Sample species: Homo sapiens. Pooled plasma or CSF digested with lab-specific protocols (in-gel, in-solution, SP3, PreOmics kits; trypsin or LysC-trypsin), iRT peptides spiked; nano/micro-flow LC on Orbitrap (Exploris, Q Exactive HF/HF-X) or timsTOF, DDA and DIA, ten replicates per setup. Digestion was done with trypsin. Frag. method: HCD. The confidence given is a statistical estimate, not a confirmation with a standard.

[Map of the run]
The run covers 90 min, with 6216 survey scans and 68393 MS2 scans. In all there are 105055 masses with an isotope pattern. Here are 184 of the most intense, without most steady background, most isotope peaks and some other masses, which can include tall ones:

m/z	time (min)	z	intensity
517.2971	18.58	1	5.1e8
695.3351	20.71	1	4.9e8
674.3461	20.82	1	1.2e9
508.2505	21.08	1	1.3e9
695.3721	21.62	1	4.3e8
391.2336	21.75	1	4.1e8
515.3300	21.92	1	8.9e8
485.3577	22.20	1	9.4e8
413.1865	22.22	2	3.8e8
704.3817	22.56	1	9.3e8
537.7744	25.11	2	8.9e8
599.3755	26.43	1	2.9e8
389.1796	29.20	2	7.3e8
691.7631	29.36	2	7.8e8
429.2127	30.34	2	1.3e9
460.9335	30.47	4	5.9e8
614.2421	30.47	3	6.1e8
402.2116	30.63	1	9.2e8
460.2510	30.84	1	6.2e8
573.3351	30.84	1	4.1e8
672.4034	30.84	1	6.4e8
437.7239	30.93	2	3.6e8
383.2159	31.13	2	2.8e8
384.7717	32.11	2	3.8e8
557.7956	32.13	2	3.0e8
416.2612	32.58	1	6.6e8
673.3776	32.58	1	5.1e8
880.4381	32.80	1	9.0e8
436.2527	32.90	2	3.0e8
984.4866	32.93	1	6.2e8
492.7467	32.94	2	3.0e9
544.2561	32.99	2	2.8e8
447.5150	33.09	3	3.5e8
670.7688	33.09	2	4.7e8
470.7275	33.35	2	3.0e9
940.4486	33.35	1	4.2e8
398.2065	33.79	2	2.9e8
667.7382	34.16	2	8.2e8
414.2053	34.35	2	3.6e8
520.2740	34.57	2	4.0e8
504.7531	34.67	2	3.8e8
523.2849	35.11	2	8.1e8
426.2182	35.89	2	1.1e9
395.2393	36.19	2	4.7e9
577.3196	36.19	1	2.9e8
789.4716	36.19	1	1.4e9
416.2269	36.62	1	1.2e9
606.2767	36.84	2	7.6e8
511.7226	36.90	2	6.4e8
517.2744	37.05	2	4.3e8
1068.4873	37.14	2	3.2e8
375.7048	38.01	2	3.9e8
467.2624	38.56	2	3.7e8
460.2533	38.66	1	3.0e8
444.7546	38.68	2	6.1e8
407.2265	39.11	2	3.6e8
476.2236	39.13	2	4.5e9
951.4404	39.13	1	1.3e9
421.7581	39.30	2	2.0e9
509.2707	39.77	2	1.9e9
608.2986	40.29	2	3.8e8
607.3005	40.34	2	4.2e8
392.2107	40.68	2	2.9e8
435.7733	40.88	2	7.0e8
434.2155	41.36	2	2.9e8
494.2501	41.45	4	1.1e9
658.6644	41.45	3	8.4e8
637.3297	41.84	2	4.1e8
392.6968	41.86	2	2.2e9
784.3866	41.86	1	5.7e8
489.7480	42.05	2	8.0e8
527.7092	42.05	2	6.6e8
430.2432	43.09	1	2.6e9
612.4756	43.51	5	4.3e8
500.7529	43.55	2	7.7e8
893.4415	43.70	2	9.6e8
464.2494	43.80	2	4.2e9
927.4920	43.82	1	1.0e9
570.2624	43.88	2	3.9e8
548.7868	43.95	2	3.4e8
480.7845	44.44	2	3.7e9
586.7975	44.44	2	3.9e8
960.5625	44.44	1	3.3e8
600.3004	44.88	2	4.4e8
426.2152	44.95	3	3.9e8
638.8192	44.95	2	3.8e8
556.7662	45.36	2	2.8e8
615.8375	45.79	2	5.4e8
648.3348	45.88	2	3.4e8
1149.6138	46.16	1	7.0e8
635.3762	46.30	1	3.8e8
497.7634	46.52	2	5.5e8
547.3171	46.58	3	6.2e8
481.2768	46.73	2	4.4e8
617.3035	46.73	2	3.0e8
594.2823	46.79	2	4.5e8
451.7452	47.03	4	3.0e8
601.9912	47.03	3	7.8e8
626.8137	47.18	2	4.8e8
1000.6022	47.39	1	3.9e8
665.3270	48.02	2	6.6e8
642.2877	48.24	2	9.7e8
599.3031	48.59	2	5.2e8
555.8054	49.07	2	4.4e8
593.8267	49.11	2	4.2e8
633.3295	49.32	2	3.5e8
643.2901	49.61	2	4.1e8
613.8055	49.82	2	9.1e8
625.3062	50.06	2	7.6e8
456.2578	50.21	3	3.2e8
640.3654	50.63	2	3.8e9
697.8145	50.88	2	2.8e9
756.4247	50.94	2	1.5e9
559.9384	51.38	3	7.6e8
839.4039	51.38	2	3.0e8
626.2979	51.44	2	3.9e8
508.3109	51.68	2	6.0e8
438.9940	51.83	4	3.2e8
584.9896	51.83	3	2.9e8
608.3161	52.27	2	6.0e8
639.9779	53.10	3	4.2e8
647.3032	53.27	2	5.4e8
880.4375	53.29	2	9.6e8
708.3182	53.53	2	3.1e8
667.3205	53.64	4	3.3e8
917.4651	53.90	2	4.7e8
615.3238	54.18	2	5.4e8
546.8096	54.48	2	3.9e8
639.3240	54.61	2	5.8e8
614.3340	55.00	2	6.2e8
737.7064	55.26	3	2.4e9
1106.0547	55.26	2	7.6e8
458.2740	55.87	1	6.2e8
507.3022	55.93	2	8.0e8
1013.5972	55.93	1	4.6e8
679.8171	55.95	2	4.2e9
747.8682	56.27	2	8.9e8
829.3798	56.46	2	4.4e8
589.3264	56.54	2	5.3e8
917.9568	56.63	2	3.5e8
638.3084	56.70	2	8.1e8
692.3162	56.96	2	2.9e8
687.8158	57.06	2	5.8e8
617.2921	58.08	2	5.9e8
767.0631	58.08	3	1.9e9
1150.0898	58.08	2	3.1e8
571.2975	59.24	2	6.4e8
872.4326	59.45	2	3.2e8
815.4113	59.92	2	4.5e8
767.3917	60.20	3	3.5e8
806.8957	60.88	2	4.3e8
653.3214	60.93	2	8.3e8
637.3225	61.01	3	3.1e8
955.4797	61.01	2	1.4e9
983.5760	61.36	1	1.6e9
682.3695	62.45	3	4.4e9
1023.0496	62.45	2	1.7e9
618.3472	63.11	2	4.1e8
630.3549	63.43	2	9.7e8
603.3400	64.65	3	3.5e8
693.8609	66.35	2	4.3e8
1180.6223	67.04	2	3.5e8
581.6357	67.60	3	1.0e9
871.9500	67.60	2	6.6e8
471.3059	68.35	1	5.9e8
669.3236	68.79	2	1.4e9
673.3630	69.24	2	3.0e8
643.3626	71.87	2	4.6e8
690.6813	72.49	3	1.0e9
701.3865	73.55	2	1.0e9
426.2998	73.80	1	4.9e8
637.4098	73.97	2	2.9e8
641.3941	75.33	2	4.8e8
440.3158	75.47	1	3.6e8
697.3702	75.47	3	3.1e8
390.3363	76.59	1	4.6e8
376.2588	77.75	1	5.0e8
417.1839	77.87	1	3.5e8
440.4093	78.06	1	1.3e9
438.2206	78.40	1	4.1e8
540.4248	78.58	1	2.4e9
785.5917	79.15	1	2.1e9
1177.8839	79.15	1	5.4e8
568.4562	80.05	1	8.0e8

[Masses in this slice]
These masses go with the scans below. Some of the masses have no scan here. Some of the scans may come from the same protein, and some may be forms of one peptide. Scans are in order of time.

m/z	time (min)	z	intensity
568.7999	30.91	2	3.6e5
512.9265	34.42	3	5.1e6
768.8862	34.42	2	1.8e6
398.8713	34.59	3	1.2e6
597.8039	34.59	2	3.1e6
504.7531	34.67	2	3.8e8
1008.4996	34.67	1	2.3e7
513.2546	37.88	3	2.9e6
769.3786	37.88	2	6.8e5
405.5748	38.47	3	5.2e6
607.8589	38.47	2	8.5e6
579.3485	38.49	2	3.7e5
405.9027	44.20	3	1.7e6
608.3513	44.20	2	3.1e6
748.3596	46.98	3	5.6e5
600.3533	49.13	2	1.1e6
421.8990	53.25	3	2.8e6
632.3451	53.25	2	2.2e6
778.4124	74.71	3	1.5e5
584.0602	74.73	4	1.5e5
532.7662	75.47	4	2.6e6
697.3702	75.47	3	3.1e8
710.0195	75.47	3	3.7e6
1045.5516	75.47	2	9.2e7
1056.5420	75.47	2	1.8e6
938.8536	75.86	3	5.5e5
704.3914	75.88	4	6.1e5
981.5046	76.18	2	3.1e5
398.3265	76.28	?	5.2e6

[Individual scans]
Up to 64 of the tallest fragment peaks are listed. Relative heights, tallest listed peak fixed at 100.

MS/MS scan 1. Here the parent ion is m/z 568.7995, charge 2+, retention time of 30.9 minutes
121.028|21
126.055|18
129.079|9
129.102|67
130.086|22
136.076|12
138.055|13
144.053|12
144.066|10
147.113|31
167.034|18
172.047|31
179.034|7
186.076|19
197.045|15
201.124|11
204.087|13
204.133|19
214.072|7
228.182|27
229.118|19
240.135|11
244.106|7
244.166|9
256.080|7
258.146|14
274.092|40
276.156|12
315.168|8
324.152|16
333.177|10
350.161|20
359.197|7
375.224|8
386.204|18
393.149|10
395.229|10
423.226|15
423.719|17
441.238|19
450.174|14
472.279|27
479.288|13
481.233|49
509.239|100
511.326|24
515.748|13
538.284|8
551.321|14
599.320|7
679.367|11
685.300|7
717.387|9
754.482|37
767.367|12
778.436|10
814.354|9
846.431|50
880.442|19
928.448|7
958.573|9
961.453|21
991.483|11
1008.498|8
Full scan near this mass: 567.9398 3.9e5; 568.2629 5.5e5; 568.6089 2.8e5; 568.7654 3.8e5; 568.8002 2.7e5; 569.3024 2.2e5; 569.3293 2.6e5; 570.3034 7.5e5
Candidates:
1. KQINDYVEK: near certain
Protein: Alpha-1-antitrypsin (SERPINA1, P01009)
Interpreted peaks: y1-18 at 129.102; y1-17 at 130.086; immonium Y at 136.076; y1 at 147.113; b2-17 at 240.135; y2-18 at 258.146; y2 at 276.156; y3 at 375.224; y4 at 538.284; b5 at 599.320; y6 at 767.367; y7 at 880.442; y8-17 at 991.483; y8 at 1008.498

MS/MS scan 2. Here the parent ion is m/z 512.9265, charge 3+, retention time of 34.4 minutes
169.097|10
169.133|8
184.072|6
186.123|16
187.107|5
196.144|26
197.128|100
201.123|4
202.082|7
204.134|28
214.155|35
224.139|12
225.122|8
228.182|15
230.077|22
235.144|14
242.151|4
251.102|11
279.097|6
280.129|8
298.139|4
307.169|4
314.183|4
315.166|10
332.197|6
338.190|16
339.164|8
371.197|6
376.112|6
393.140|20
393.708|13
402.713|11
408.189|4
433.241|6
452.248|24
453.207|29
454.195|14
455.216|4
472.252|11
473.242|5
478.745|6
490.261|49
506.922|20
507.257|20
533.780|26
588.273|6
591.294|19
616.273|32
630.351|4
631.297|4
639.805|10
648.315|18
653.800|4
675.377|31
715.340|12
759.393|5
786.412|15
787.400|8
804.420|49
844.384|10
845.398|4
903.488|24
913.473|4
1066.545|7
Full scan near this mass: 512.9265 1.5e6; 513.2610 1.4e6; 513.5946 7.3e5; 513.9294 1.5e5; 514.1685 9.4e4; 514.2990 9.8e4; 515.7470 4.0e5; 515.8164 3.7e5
Candidates:
1. QINDYVEK[Carbamidomethyl]GTQGK: very likely
Protein: Alpha-1-antitrypsin (SERPINA1, P01009)
Interpreted peaks: y2-18 at 186.123; y2-17 at 187.107; internal-ND-28 at 202.082; y2 at 204.134; a2 at 214.155; b2-18 at 224.139; b2-17 at 225.122; internal-ND at 230.077; b2 at 242.151; internal-DY-28 at 251.102; internal-DY at 279.097; y3-18 at 314.183; y3-17 at 315.166; y6^2 at 338.190; b3-17 at 339.164; internal-NDY at 393.140; y7-18^2 at 393.708; y7^2 at 402.713; y4 at 433.241; y8^2 at 452.248; b4-18 at 453.207; b4-17 at 454.195; y5-18 at 472.252; y5 at 490.261; p-18^3 at 506.922; p-18^3 iso1 at 507.257; y9^2 at 533.780; y10^2 at 591.294; b5-18 at 616.273; y11-17^2 at 639.805; y11^2 at 648.315; y6 at 675.377; b6-18 at 715.340; y7-18 at 786.412; y7-17 at 787.400; y7 at 804.420; b7-18 at 844.384; y8 at 903.488; y9 at 1066.545

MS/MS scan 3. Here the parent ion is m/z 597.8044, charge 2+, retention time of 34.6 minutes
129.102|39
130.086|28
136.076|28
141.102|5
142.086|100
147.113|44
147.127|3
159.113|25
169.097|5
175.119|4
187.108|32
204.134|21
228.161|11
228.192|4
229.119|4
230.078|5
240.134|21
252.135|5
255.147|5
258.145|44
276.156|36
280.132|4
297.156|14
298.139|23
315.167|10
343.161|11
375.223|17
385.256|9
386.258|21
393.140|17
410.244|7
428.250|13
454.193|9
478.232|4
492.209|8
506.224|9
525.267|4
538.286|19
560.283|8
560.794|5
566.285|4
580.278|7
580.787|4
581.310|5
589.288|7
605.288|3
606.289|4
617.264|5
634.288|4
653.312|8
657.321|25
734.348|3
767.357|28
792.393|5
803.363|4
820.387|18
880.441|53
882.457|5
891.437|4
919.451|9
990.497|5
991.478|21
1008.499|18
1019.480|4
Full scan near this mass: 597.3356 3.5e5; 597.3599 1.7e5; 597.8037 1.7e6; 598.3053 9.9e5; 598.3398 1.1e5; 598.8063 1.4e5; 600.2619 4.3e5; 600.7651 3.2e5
Against scan 1, this peptide measures about 58.01 Da heavier. Shared peaks include that scan's y1, y2, y3, y4, y6, y7 and y8. Moved by the same mass: that scan's b5 to 657.321.
Candidates:
1. K[Carboxymethyl]QINDYVEK: likely
Protein: Alpha-1-antitrypsin (SERPINA1, P01009), if the peptide is right
Interpreted peaks: y1-18 at 129.102; y1-17 at 130.086; immonium Y at 136.076; y1 at 147.113; a1 at 159.113; internal-VE at 229.119; internal-ND at 230.078; y2-18 at 258.145; y2 at 276.156; b2-18 at 297.156; b2-17 at 298.139; b2 at 315.167; internal-IND at 343.161; y3 at 375.223; internal-NDY at 393.140; b3-18 at 410.244; b3 at 428.250; internal-NDYV at 492.209; internal-INDY at 506.224; b4-17 at 525.267; y4 at 538.286; p-17^2 at 589.288; y5 at 653.312; b5 at 657.321; y6 at 767.357; a6 at 792.393; b6-17 at 803.363; b6 at 820.387; y7 at 880.441; b7 at 919.451; y8-18 at 990.497; y8-17 at 991.478; y8 at 1008.499

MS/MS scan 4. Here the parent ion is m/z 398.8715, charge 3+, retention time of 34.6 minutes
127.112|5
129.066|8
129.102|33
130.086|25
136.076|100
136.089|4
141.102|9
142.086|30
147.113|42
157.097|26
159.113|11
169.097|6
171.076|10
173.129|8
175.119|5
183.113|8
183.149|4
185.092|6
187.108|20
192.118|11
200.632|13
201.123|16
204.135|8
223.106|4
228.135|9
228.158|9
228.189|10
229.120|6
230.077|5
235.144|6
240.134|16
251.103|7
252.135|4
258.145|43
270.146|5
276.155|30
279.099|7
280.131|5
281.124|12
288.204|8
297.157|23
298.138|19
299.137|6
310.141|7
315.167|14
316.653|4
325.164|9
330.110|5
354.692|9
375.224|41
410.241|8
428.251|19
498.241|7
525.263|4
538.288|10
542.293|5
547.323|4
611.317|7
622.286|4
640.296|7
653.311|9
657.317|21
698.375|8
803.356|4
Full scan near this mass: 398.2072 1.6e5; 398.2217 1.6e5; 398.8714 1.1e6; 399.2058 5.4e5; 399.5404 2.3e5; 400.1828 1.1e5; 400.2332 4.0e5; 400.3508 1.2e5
Compared with scan 1, the neutral mass is about 58.01 Da heavier. The peaks in common include scan 1's y1, y2, y3 and y4. Moved by the same mass: that scan's b5 to 657.317.
Candidates:
1. K[Carboxymethyl]QINDYVEK: likely
Protein: Alpha-1-antitrypsin (SERPINA1, P01009), if the peptide is right
Interpreted peaks: y1-18 at 129.102; y1-17 at 130.086; immonium Y at 136.076; y1 at 147.113; a1 at 159.113; internal-VE-28 at 201.123; internal-IN at 228.135; internal-VE at 229.120; internal-ND at 230.077; internal-DY-28 at 251.103; y2-18 at 258.145; y2 at 276.155; internal-DY at 279.099; b2-18 at 297.157; b2-17 at 298.138; b2 at 315.167; y3 at 375.224; b3-18 at 410.241; b3 at 428.251; b4-17 at 525.263; y4 at 538.288; b4 at 542.293; b5-17 at 640.296; y5 at 653.311; b5 at 657.317; b6-17 at 803.356

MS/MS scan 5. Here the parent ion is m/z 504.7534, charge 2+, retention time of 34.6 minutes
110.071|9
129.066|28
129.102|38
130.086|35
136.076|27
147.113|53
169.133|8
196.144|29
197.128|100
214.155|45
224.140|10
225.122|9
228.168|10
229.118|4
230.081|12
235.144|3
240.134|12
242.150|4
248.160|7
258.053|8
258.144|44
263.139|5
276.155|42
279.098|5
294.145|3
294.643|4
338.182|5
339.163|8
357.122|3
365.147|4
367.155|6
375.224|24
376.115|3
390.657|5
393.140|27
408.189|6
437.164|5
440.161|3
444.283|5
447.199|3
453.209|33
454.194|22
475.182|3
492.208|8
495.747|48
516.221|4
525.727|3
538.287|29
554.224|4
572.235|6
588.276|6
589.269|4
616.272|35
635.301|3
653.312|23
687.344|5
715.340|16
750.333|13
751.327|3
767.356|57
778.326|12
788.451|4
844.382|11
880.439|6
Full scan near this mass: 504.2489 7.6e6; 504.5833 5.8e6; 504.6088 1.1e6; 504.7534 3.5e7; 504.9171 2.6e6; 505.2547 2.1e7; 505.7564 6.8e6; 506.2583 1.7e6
Compared with scan 1, this peptide measures about 128.09 Da lighter. The peaks in common include scan 1's y1, y2, y3, y4, y6 and y7.
Candidates:
1. QINDYVEK: near certain
Protein: Alpha-1-antitrypsin (SERPINA1, P01009)
Interpreted peaks: y1-18 at 129.102; y1-17 at 130.086; immonium Y at 136.076; y1 at 147.113; a2 at 214.155; b2-18 at 224.140; b2-17 at 225.122; internal-VE at 229.118; internal-YV-28 at 235.144; b2 at 242.150; y2-18 at 258.144; internal-YV at 263.139; y2 at 276.155; internal-DY at 279.098; b3-18 at 338.182; b3-17 at 339.163; y3 at 375.224; internal-NDY at 393.140; b4-18 at 453.209; b4-17 at 454.194; internal-NDYV at 492.208; p-18^2 at 495.747; y4 at 538.287; b5-18 at 616.272; y5-18 at 635.301; y5 at 653.312; b6-18 at 715.340; y6-17 at 750.333; y6 at 767.356; b7-18 at 844.382; y7 at 880.439

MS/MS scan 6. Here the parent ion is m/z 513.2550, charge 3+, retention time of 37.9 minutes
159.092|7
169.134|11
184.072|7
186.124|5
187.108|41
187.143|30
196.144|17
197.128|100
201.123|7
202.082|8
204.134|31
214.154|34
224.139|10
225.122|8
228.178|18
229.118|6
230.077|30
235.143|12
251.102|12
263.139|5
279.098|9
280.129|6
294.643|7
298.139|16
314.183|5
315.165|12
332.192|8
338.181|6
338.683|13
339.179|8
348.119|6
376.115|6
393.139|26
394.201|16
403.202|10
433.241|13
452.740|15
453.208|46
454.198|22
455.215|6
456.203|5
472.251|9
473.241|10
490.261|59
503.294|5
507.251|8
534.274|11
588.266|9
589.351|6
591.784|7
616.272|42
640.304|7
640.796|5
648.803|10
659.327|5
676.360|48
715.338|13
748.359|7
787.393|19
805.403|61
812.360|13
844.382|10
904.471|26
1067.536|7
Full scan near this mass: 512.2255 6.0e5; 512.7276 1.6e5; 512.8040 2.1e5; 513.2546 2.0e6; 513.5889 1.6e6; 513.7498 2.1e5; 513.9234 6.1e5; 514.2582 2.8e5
Relative to scan 2, the neutral mass is about 0.99 Da heavier. Recurring here: scan 2's y2, y4 and y5. Shifted by that mass, divided by the ion's charge: scan 2's y6 to 676.360, y6^2 to 338.683, y7 to 805.403, y7^2 to 403.202, y8 to 904.471.
Candidates:
1. QINDYVEK[Carboxymethyl]GTQGK: likely
Protein: Alpha-1-antitrypsin (SERPINA1, P01009), if the peptide is right
Interpreted peaks: y2-18 at 186.124; y2-17 at 187.108; internal-VE-28 at 201.123; internal-ND-28 at 202.082; y2 at 204.134; a2 at 214.154; b2-18 at 224.139; b2-17 at 225.122; internal-VE at 229.118; internal-ND at 230.077; internal-YV-28 at 235.143; internal-DY-28 at 251.102; internal-YV at 263.139; internal-DY at 279.098; y3-18 at 314.183; y3-17 at 315.165; y3 at 332.192; b3-18 at 338.181; y6^2 at 338.683; internal-NDY at 393.139; y7-18^2 at 394.201; y7^2 at 403.202; y4 at 433.241; y8^2 at 452.740; b4-18 at 453.208; b4-17 at 454.198; y5-18 at 472.251; y5 at 490.261; p-18^3 at 507.251; y9^2 at 534.274; y10^2 at 591.784; b5-18 at 616.272; y11^2 at 648.803; y6 at 676.360; b6-18 at 715.338; y7-18 at 787.393; y7 at 805.403; b7-18 at 844.382; y8 at 904.471; y9 at 1067.536

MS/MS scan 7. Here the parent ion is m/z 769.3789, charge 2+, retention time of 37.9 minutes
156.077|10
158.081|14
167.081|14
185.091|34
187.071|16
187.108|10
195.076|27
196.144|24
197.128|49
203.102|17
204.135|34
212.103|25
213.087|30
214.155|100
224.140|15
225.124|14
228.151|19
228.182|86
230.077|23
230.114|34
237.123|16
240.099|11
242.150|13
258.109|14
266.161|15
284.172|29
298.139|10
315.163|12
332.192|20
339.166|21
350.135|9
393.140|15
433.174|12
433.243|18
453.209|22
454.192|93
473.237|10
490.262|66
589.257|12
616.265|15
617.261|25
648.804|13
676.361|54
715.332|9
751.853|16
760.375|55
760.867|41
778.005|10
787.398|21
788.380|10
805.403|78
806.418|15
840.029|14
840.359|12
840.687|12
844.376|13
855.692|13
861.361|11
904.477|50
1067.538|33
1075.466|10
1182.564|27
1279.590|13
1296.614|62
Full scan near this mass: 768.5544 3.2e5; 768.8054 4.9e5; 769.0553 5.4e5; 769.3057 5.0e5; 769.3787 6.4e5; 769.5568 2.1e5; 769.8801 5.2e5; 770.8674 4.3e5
Against scan 2, the neutral mass is about 0.99 Da heavier. Shared peaks include scan 2's b2, y2, y4 and y5. Moved by the same mass, divided by the ion's charge: scan 2's y6 to 676.361, y7 to 805.403, y8 to 904.477, y9 to 1067.538, y11^2 to 648.804.
Candidates:
1. QINDYVEK[Carboxymethyl]GTQGK: likely
Protein: Alpha-1-antitrypsin (SERPINA1, P01009), if the peptide is right
Interpreted peaks: y2-17 at 187.108; y2 at 204.135; internal-TQ-18 at 212.103; a2 at 214.155; b2-18 at 224.140; b2-17 at 225.124; internal-ND at 230.077; internal-TQ at 230.114; b2 at 242.150; y3-17 at 315.163; y3 at 332.192; b3-17 at 339.166; internal-NDY at 393.140; y4 at 433.243; b4-18 at 453.209; b4-17 at 454.192; y5-17 at 473.237; y5 at 490.262; b5-18 at 616.265; b5-17 at 617.261; y11^2 at 648.804; y6 at 676.361; b6-18 at 715.332; p-18^2 at 760.375; p-17^2 at 760.867; y7-18 at 787.398; y7-17 at 788.380; y7 at 805.403; b7-18 at 844.376; y8 at 904.477; y9 at 1067.538; y10 at 1182.564; y11-17 at 1279.590; y11 at 1296.614

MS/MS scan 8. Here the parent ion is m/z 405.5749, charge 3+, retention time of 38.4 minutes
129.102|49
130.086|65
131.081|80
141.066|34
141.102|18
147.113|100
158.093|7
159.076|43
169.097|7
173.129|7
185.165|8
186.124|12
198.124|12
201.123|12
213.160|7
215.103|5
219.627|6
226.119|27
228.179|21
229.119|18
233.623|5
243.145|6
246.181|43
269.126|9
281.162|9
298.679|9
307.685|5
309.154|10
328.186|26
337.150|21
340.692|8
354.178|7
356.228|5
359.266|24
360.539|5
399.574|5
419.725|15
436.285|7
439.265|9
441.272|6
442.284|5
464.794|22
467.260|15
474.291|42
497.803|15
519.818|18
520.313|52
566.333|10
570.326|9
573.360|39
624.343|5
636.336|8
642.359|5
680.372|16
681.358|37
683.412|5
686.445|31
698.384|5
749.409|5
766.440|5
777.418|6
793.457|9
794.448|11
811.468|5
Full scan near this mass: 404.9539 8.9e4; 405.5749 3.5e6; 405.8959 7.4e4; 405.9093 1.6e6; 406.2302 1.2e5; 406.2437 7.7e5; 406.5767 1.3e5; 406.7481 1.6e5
Candidates:
1. GTQGK[Carbamidomethyl]IVDLVK: very likely
Protein: Alpha-1-antitrypsin (SERPINA1, P01009)
Interpreted peaks: y1-18 at 129.102; y1-17 at 130.086; a2 at 131.081; b2-18 at 141.066; y1 at 147.113; b2 at 159.076; internal-IV-28 at 185.165; internal-DL-28 at 201.123; internal-IV at 213.160; internal-VD at 215.103; internal-DL at 229.119; internal-GK[Carbamidomethyl] at 243.145; y2 at 246.181; b3-18 at 269.126; internal-IVD at 328.186; internal-GK[Carbamidomethyl]I at 356.228; y3 at 359.266; p-18^3 at 399.574; b8-18^2 at 419.725; y7^2 at 436.285; internal-IVDL at 441.272; y8^2 at 464.794; y4 at 474.291; y9-18^2 at 519.818; y9-17^2 at 520.313; y5 at 573.360; b6-18 at 624.343; b6 at 642.359; y6 at 686.445

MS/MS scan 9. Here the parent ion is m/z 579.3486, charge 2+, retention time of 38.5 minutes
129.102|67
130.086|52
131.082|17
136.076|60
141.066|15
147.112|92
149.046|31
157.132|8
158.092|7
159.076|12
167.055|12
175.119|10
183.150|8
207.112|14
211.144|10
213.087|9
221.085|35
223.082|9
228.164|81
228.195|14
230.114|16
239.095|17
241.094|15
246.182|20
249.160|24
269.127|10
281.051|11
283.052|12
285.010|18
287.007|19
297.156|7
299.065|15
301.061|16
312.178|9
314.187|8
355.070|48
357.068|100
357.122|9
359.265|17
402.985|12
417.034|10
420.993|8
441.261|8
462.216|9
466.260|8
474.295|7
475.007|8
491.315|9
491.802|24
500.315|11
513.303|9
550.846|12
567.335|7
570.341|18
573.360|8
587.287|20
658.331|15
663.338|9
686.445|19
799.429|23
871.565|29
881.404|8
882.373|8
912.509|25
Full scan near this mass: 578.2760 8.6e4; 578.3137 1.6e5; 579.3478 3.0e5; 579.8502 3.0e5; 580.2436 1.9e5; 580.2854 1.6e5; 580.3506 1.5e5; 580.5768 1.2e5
Relative to scan 8, the neutral mass is about 57.02 Da lighter. Recurring here: scan 8's b2, y1, y2, y3, y4, y5 and y6.
Candidates:
1. GTQGKIVDLVK: near certain
Protein: Alpha-1-antitrypsin (SERPINA1, P01009)
Interpreted peaks: y1-18 at 129.102; y1-17 at 130.086; a2 at 131.082; b2-18 at 141.066; y1 at 147.112; b2 at 159.076; y2 at 246.182; b3-18 at 269.127; y3 at 359.265; y4 at 474.295; y9-18^2 at 491.315; y9-17^2 at 491.802; y9^2 at 500.315; y10^2 at 550.846; p-18^2 at 570.341; y5 at 573.360; y6 at 686.445; b8 at 799.429; y8 at 871.565; b9 at 912.509

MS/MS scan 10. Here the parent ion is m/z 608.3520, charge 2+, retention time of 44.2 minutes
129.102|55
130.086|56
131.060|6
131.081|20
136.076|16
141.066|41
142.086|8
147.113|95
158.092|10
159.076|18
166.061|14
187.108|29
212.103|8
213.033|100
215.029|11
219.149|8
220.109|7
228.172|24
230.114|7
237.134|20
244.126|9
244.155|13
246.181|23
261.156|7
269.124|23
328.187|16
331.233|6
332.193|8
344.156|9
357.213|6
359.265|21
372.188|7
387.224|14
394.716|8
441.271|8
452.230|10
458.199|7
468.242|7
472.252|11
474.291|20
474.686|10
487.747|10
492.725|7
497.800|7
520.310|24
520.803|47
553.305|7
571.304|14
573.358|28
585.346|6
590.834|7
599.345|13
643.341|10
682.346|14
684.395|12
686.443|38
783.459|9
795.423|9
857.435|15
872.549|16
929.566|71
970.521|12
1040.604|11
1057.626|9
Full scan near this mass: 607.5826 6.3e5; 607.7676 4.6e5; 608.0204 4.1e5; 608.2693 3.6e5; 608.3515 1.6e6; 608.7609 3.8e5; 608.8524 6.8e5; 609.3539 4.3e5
Against scan 8, the neutral mass is about 0.99 Da heavier. The peaks in common include scan 8's b2, y1, y2, y3, y4, y5 and y6. Shifted by that mass: that scan's b6 to 643.341.
Candidates:
1. GTQGK[Carboxymethyl]IVDLVK: likely
Protein: Alpha-1-antitrypsin (SERPINA1, P01009), if the peptide is right
Interpreted peaks: y1-18 at 129.102; y1-17 at 130.086; a2 at 131.081; b2-18 at 141.066; y1 at 147.113; b2 at 159.076; internal-TQ-18 at 212.103; y2-18 at 228.172; internal-TQ at 230.114; y2 at 246.181; b3-18 at 269.124; internal-IVD at 328.187; b4 at 344.156; internal-GK[Carboxymethyl]I at 357.213; y3 at 359.265; internal-QGK[Carboxymethyl] at 372.188; internal-IVDL at 441.271; y4 at 474.291; y9-18^2 at 520.310; y9-17^2 at 520.803; y5 at 573.358; p-18^2 at 599.345; b6 at 643.341; y6 at 686.443; b8 at 857.435; y7 at 872.549; y8 at 929.566; b9 at 970.521; y9-17 at 1040.604; y9 at 1057.626

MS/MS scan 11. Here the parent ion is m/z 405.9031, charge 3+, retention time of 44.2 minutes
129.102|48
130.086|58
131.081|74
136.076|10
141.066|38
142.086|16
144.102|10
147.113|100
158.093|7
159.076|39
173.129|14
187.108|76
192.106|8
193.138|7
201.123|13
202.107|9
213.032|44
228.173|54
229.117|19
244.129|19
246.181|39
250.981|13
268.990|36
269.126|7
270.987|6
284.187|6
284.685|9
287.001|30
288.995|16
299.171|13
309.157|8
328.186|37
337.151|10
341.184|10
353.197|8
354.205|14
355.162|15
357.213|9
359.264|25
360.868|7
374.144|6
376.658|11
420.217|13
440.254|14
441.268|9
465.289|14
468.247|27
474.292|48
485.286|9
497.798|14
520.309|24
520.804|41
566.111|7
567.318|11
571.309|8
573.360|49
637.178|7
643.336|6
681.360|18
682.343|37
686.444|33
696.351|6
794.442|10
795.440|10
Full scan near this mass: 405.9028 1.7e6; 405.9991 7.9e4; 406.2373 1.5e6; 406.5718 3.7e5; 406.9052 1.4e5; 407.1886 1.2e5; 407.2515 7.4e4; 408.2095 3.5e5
Compared with scan 8, the neutral mass is about 0.98 Da heavier. Recurring here: that scan's b2, y1, y2, y3, y4, y5 and y6. Moved by the same mass, divided by the ion's charge: scan 8's b6 to 643.336, y8^2 to 465.289.
Candidates:
1. GTQGK[Carboxymethyl]IVDLVK: likely
Protein: Alpha-1-antitrypsin (SERPINA1, P01009), if the peptide is right
Interpreted peaks: y1-18 at 129.102; y1-17 at 130.086; a2 at 131.081; b2-18 at 141.066; y1 at 147.113; b2 at 159.076; internal-DL-28 at 201.123; internal-DL at 229.117; internal-GK[Carboxymethyl] at 244.129; y2 at 246.181; b3-18 at 269.126; internal-IVD at 328.186; internal-GK[Carboxymethyl]I at 357.213; y3 at 359.264; b8-18^2 at 420.217; internal-IVDL at 441.268; y8^2 at 465.289; y4 at 474.292; y9-18^2 at 520.309; y9-17^2 at 520.804; y5 at 573.360; b6 at 643.336; y6 at 686.444

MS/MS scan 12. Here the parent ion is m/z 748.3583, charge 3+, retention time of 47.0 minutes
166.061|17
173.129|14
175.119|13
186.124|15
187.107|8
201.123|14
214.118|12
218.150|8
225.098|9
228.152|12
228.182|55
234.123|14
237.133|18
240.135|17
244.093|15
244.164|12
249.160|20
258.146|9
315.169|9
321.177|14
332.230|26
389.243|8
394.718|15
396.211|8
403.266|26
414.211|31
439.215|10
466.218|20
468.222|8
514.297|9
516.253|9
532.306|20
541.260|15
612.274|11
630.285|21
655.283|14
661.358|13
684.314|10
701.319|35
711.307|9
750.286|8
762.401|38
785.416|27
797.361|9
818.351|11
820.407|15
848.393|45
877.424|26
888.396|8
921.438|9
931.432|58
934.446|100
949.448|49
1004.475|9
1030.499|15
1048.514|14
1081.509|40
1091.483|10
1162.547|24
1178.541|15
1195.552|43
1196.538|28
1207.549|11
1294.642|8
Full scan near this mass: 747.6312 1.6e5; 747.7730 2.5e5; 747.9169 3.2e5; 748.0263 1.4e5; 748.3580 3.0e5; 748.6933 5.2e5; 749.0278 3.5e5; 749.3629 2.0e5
Candidates:
1. LYHSEAFTVNFGDTEEAKK[Carbamidomethyl]: toss-up
2. LYHSEAFTVNFGDTEEAK[Carbamidomethyl]K: long shot
Protein: Alpha-1-antitrypsin (SERPINA1, P01009), if the peptide is right
Interpreted peaks (first sequence): internal-TV-28 at 173.129; y1-18 at 186.124; y1-17 at 187.107; internal-TV at 201.123; internal-VN at 214.118; internal-HS at 225.098; a2 at 249.160; y4-17^2 at 258.146; y2 at 332.230; y3 at 403.266; b3 at 414.211; y7^2 at 439.215; b8-18^2 at 466.218; y4-18 at 514.297; y4 at 532.306; y9^2 at 541.260; b5-18 at 612.274; b5 at 630.285; y5 at 661.358; b6 at 701.319; y6 at 762.401; b7 at 848.393; y7 at 877.424; a8 at 921.438; b8-18 at 931.432; y8 at 934.446; b8 at 949.448; b9-18 at 1030.499; b9 at 1048.514; y9 at 1081.509; b10 at 1162.547; y10-17 at 1178.541; y10 at 1195.552; y11 at 1294.642

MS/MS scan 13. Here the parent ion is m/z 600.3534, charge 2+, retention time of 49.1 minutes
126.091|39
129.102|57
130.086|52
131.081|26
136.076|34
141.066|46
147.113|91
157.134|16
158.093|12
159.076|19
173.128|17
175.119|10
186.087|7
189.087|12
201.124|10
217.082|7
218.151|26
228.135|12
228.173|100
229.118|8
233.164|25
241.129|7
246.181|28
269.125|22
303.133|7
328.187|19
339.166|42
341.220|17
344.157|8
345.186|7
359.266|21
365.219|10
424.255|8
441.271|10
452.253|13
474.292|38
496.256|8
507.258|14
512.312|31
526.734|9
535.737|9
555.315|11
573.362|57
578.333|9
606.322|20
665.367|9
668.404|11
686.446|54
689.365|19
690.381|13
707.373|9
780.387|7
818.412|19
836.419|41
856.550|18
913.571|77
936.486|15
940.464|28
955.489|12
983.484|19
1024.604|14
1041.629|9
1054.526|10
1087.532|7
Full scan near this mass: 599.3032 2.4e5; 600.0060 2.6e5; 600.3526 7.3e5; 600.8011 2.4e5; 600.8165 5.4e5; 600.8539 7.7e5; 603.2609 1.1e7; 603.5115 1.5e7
Relative to scan 8, the neutral mass is about 15.01 Da lighter. The peaks in common include that scan's b2, y1, y2, y3, y4, y5 and y6.
Candidates:
1. GTQGK[Acetyl]IVDLVK: very likely
Protein: Alpha-1-antitrypsin (SERPINA1, P01009)
Interpreted peaks: immonium K(ac)-17 at 126.091; y1-18 at 129.102; y1-17 at 130.086; a2 at 131.081; b2-18 at 141.066; y1 at 147.113; internal-QG-28 at 158.093; b2 at 159.076; internal-QG at 186.087; internal-DL-28 at 201.124; internal-GK[Acetyl] at 228.135; y2-18 at 228.173; internal-DL at 229.118; y2 at 246.181; b3-18 at 269.125; internal-IVD at 328.187; internal-GK[Acetyl]I at 341.220; b4 at 344.157; y3 at 359.266; internal-IVDL at 441.271; y4 at 474.292; b5-18 at 496.256; y9-18^2 at 512.312; y5 at 573.362; y6 at 686.446; y7 at 856.550; y8 at 913.571; y9-17 at 1024.604; y9 at 1041.629

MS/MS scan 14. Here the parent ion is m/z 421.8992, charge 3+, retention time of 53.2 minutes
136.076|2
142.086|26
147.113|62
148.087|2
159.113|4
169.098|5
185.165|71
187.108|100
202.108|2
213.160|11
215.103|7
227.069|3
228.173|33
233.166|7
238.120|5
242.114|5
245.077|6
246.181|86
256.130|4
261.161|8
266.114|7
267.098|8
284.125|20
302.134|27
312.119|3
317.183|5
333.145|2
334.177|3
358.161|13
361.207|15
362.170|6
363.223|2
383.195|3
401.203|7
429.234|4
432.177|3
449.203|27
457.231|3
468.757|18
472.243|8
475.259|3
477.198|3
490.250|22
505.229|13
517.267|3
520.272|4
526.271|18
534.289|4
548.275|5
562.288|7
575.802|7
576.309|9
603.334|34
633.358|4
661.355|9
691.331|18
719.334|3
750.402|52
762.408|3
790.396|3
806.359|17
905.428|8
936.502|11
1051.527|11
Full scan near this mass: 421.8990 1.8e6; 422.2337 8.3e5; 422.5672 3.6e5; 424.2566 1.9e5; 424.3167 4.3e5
Candidates:
1. LVDK[Carboxymethyl]FLEDVK: likely
Protein: Alpha-1-antitrypsin (SERPINA1, P01009), if the peptide is right
Interpreted peaks: y1 at 147.113; a2 at 185.165; internal-VD-28 at 187.108; b2 at 213.160; internal-VD at 215.103; y2-18 at 228.173; internal-FL-28 at 233.166; internal-ED at 245.077; y2 at 246.181; internal-FL at 261.161; internal-DK[Carboxymethyl] at 302.134; internal-K[Carboxymethyl]F at 334.177; internal-LED at 358.161; y3 at 361.207; internal-VDK[Carboxymethyl] at 401.203; internal-DK[Carboxymethyl]F at 449.203; internal-LEDV at 457.231; y7^2 at 468.757; y4-18 at 472.243; y4 at 490.250; internal-FLED at 505.229; y8-18^2 at 517.267; y8^2 at 526.271; internal-VDK[Carboxymethyl]F at 548.275; internal-DK[Carboxymethyl]FL at 562.288; y9^2 at 575.802; y9^2 iso1 at 576.309; y5 at 603.334; a5 at 633.358; b5 at 661.355; y6 at 750.402; y7 at 936.502; y8 at 1051.527

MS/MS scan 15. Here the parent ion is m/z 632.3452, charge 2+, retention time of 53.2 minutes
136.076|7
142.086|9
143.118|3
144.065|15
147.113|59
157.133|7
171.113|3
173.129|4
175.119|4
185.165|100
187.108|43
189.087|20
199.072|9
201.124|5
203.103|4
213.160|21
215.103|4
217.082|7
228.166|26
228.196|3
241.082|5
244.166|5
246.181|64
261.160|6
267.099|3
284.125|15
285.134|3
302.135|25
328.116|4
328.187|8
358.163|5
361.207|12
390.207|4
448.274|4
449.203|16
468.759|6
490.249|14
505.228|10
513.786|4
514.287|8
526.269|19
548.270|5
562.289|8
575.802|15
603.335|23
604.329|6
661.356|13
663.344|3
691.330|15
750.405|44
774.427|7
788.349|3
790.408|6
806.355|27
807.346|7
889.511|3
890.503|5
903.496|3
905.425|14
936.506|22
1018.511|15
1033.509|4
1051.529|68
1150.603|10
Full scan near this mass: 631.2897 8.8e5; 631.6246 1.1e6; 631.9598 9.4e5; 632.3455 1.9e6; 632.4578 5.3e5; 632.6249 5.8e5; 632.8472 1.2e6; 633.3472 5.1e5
Candidates:
1. LVDK[Carboxymethyl]FLEDVK: likely
Protein: Alpha-1-antitrypsin (SERPINA1, P01009), if the peptide is right
Interpreted peaks: y1 at 147.113; a2 at 185.165; internal-VD-28 at 187.108; b2 at 213.160; internal-VD at 215.103; y2 at 246.181; internal-FL at 261.160; internal-DK[Carboxymethyl] at 302.135; b3 at 328.187; internal-LED at 358.163; y3 at 361.207; internal-DK[Carboxymethyl]F at 449.203; y7^2 at 468.759; y4 at 490.249; internal-FLED at 505.228; b4 at 514.287; y8^2 at 526.269; internal-VDK[Carboxymethyl]F at 548.270; internal-DK[Carboxymethyl]FL at 562.289; y9^2 at 575.802; y5 at 603.335; b5 at 661.356; y6 at 750.405; y7 at 936.506; b8 at 1018.511; y8 at 1051.529; y9 at 1150.603

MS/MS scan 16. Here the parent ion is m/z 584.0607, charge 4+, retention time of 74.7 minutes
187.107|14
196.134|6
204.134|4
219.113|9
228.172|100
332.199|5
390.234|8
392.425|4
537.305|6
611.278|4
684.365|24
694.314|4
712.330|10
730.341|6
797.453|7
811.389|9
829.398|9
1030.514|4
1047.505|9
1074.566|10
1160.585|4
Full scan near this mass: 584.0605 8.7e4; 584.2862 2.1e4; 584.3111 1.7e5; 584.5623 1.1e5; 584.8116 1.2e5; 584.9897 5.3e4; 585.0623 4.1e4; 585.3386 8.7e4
Candidates:
1. ELDRDTVFALVNYIFFK[Carboxymethyl]GK: likely
Protein: Alpha-1-antitrypsin (SERPINA1, P01009), if the peptide is right
Interpreted peaks: y2-17 at 187.107; y2 at 204.134; internal-FA at 219.113; y3 at 390.234; y4 at 537.305; b5-18 at 611.278; y5 at 684.365; b6-18 at 712.330; b6 at 730.341; y6 at 797.453; b7-18 at 811.389; b7 at 829.398; b9 at 1047.505; y8 at 1074.566; b10 at 1160.585

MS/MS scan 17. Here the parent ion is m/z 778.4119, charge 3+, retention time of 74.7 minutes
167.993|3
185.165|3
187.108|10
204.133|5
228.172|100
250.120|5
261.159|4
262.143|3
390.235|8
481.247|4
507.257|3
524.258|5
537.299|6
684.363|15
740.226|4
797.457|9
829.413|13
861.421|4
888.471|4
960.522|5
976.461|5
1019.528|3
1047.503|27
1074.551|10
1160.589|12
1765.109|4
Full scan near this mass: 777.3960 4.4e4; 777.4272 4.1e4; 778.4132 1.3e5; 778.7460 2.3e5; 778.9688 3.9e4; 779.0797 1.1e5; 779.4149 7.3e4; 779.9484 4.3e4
Candidates:
1. ELDRDTVFALVNYIFFK[Carboxymethyl]GK: likely
2. ELDRDTVFALVNYIFFKGK[Carboxymethyl]: long shot
Protein: Alpha-1-antitrypsin (SERPINA1, P01009), if the peptide is right
Interpreted peaks (first sequence): y2-17 at 187.108; y2 at 204.133; internal-IF at 261.159; y3 at 390.235; b9^2 at 524.258; y4 at 537.299; y5 at 684.363; y6 at 797.457; b7 at 829.413; y7 at 960.522; b8 at 976.461; b9 at 1047.503; y8 at 1074.551; b10 at 1160.589

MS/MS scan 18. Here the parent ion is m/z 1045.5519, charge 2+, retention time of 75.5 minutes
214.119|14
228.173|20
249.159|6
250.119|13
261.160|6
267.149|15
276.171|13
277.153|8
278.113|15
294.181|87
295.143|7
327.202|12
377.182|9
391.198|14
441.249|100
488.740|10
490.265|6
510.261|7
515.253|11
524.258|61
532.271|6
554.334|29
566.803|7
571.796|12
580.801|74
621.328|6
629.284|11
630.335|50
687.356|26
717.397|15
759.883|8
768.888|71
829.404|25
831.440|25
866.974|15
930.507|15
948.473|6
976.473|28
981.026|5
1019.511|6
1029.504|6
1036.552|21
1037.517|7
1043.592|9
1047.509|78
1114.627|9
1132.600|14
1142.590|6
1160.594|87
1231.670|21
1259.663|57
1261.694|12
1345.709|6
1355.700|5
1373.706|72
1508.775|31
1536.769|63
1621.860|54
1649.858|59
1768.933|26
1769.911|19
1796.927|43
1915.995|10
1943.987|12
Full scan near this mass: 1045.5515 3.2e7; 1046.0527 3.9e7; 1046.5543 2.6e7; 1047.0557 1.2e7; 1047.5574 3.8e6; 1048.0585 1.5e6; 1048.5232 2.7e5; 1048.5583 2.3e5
Candidates:
1. ELDRDTVFALVNYIFFK: near certain
Protein: Alpha-1-antitrypsin (SERPINA1, P01009)
Interpreted peaks: internal-VN at 214.119; internal-NY-28 at 250.119; internal-IF at 261.160; internal-FF-28 at 267.149; y2-18 at 276.171; y2-17 at 277.153; internal-NY at 278.113; y2 at 294.181; internal-FF at 295.143; internal-LVN at 327.202; internal-VNY at 377.182; internal-NYI at 391.198; y3 at 441.249; b8^2 at 488.740; internal-LVNY at 490.265; b9-18^2 at 515.253; b9^2 at 524.258; y4 at 554.334; b10-18^2 at 571.796; b10^2 at 580.801; b11-18^2 at 621.328; b5 at 629.284; b11^2 at 630.335; b12^2 at 687.356; y5 at 717.397; b13-18^2 at 759.883; b13^2 at 768.888; b7 at 829.404; y6 at 831.440; y14^2 at 866.974; y7 at 930.507; a8 at 948.473; b8 at 976.473; y16^2 at 981.026; a9 at 1019.511; b9-18 at 1029.504; p-18^2 at 1036.552; y8 at 1043.592; b9 at 1047.509; y9 at 1114.627; a10 at 1132.600; b10-18 at 1142.590; b10 at 1160.594; a11 at 1231.670; b11 at 1259.663; y10 at 1261.694; a12 at 1345.709; b12-18 at 1355.700; b12 at 1373.706; a13 at 1508.775; b13 at 1536.769; a14 at 1621.860; b14 at 1649.858; a15 at 1768.933; b15 at 1796.927; a16 at 1915.995; b16 at 1943.987

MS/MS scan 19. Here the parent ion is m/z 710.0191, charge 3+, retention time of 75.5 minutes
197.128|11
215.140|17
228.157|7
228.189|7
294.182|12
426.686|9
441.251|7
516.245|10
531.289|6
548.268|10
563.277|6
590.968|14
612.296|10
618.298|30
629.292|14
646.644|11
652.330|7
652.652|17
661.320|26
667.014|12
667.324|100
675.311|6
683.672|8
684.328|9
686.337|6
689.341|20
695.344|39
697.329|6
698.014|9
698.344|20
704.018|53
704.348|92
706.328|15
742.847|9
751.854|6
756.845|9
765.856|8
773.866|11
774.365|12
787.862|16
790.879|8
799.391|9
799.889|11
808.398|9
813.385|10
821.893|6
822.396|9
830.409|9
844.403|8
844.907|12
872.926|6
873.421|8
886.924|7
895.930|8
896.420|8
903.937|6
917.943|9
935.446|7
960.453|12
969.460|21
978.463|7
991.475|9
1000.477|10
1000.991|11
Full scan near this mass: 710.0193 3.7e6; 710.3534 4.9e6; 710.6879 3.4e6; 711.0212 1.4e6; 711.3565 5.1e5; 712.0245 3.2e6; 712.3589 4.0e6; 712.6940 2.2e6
Candidates: no peptide assigned

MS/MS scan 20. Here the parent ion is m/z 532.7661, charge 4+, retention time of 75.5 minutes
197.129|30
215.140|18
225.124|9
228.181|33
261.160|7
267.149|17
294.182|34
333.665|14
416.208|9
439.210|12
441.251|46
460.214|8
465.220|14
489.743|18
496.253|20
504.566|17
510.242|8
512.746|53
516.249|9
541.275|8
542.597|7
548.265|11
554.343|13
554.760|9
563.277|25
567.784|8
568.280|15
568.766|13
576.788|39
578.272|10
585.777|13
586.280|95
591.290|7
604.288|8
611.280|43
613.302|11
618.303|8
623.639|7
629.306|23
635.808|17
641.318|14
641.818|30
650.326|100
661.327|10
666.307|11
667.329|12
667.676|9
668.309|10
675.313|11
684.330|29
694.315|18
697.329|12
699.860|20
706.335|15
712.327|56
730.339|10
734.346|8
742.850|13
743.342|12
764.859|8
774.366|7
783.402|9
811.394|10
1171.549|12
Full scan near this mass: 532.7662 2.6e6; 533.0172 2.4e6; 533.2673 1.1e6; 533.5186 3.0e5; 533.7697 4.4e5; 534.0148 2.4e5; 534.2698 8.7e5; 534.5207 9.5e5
Candidates: unassigned

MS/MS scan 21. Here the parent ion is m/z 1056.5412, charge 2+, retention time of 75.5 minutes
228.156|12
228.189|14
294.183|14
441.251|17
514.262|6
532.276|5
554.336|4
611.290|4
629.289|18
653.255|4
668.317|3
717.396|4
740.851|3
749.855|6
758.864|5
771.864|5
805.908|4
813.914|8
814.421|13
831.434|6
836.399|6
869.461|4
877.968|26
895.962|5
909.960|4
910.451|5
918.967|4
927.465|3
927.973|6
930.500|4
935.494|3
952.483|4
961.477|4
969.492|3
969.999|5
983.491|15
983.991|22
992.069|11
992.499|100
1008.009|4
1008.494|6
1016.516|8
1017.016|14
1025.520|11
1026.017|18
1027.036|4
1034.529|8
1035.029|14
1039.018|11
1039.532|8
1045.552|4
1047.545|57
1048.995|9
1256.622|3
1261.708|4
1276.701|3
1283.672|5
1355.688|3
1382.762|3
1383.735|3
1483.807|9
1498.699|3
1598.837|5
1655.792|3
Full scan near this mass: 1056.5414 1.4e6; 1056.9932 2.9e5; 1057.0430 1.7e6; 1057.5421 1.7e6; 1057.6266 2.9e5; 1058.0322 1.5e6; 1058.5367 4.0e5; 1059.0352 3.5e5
Candidates: unidentified

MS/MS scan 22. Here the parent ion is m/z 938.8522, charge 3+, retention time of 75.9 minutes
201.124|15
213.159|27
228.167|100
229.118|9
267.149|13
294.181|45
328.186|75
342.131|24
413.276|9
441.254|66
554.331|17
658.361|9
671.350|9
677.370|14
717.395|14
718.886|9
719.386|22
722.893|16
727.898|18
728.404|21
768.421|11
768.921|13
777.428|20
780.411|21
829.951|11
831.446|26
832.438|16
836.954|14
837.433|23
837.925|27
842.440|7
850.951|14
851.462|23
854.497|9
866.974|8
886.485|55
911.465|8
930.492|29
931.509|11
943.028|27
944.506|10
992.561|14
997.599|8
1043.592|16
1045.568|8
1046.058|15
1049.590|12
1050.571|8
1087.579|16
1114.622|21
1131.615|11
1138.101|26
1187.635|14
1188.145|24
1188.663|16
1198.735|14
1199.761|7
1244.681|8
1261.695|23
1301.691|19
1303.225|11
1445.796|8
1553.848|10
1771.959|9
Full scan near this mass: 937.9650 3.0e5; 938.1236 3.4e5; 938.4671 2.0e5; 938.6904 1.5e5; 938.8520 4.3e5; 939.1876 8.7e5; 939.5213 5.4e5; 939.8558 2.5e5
Compared with scan 18, the neutral mass is about 724.45 Da heavier. Shared peaks include that scan's y4, y5, y6, y7, y8, y9, y10 and y14^2. Shifted by that mass, divided by the ion's charge: scan 18's b7 to 1553.848 (b13 here), b8^2 to 850.951 (b14^2 here), b9 to 1771.959 (b15 here), b9^2 to 886.485 (b15^2 here), b10^2 to 943.028 (b16^2 here).
Candidates:
1. IVDLVK[Carbamidomethyl]ELDRDTVFALVNYIFFK: very likely
Protein: Alpha-1-antitrypsin (SERPINA1, P01009)
Interpreted peaks: internal-TV at 201.124; b2 at 213.159; internal-DL at 229.118; y2 at 294.181; b3 at 328.186; y3 at 441.254; y4 at 554.331; b11^2 at 677.370; y5 at 717.395; b12-18^2 at 718.886; b12-17^2 at 719.386; y12-17^2 at 722.893; b12^2 at 727.898; b12^2 iso1 at 728.404; b13-18^2 at 768.421; b13-17^2 at 768.921; b13^2 at 777.428; y13-17^2 at 780.411; y6 at 831.446; b14-17^2 at 842.440; b14^2 at 850.951; b7 at 854.497; y14^2 at 866.974; b15^2 at 886.485; y7 at 930.492; b16^2 at 943.028; b17^2 at 992.561; y8 at 1043.592; y17^2 at 1045.568; b18^2 at 1049.590; y9 at 1114.622; y18^2 at 1138.101; b20^2 at 1187.635; b20^2 iso1 at 1188.145; y10-17 at 1244.681; y10 at 1261.695; y21^2 at 1301.691; b13 at 1553.848; b15 at 1771.959

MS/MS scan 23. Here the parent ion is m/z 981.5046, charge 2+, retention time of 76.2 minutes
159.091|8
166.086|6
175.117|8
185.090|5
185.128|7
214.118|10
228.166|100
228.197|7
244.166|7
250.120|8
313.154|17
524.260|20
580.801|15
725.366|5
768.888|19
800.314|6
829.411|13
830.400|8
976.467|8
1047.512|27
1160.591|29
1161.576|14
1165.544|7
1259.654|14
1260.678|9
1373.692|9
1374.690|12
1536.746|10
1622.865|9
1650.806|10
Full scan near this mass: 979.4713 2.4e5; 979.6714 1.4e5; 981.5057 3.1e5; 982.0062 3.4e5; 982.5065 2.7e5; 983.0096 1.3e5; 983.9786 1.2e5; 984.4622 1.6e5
Compared with scan 18, this peptide measures about 128.09 Da lighter. Shared peaks include that scan's b9, b9^2, b10, b10^2, b11, b12, b13 and b13^2. Shifted by that mass: that scan's y2 to 166.086 (y1 here), y3 to 313.154 (y2 here).
Candidates:
1. ELDRDTVFALVNYIFF: near certain
Protein: Alpha-1-antitrypsin (SERPINA1, P01009)
Interpreted peaks: y1 at 166.086; internal-AL at 185.128; internal-VN at 214.118; y2 at 313.154; b9^2 at 524.260; b10^2 at 580.801; b13^2 at 768.888; b7 at 829.411; b8 at 976.467; b9 at 1047.512; b10 at 1160.591; b11 at 1259.654; b12 at 1373.692; b12 iso1 at 1374.690; b13 at 1536.746

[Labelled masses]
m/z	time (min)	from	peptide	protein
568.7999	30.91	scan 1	KQINDYVEK	SERPINA1
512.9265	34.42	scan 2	QINDYVEK[Carbamidomethyl]GTQGK	SERPINA1
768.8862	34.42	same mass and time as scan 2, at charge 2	QINDYVEK[Carbamidomethyl]GTQGK	SERPINA1
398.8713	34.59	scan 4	K[Carboxymethyl]QINDYVEK (uncertain)	SERPINA1, if the peptide is right
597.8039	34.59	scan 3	K[Carboxymethyl]QINDYVEK (uncertain)	SERPINA1, if the peptide is right
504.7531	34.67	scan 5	QINDYVEK	SERPINA1
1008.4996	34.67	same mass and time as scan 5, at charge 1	QINDYVEK	SERPINA1
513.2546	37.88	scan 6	QINDYVEK[Carboxymethyl]GTQGK (uncertain)	SERPINA1, if the peptide is right
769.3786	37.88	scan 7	QINDYVEK[Carboxymethyl]GTQGK (uncertain)	SERPINA1, if the peptide is right
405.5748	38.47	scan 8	GTQGK[Carbamidomethyl]IVDLVK	SERPINA1
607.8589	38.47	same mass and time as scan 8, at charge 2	GTQGK[Carbamidomethyl]IVDLVK	SERPINA1
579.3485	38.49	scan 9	GTQGKIVDLVK	SERPINA1
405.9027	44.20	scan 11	GTQGK[Carboxymethyl]IVDLVK (uncertain)	SERPINA1, if the peptide is right
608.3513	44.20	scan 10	GTQGK[Carboxymethyl]IVDLVK (uncertain)	SERPINA1, if the peptide is right
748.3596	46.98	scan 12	LYHSEAFTVNFGDTEEAKK[Carbamidomethyl] (uncertain)	SERPINA1, if the peptide is right
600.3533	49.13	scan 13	GTQGK[Acetyl]IVDLVK	SERPINA1
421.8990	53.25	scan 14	LVDK[Carboxymethyl]FLEDVK (uncertain)	SERPINA1, if the peptide is right
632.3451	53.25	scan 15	LVDK[Carboxymethyl]FLEDVK (uncertain)	SERPINA1, if the peptide is right
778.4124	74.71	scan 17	ELDRDTVFALVNYIFFK[Carboxymethyl]GK (uncertain)	SERPINA1, if the peptide is right
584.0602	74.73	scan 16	ELDRDTVFALVNYIFFK[Carboxymethyl]GK (uncertain)	SERPINA1, if the peptide is right
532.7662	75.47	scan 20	unknown	-
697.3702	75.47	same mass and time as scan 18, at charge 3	ELDRDTVFALVNYIFFK	SERPINA1
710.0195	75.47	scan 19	unknown	-
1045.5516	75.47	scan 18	ELDRDTVFALVNYIFFK	SERPINA1
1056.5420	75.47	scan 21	unknown	-
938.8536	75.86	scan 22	IVDLVK[Carbamidomethyl]ELDRDTVFALVNYIFFK	SERPINA1
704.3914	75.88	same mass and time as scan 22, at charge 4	IVDLVK[Carbamidomethyl]ELDRDTVFALVNYIFFK	SERPINA1
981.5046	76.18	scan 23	ELDRDTVFALVNYIFF	SERPINA1
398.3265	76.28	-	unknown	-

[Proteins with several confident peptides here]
- Scans 1, 2, 5, 8, 9, 13, 18, 22 and 23: 7 peptides of Alpha-1-antitrypsin (SERPINA1, P01009). These scans cover residues 179-215 of its 418 residues. Scans 3, 4, 6, 7, 10, 11, 12, 14, 15, 16 and 17 may belong here too.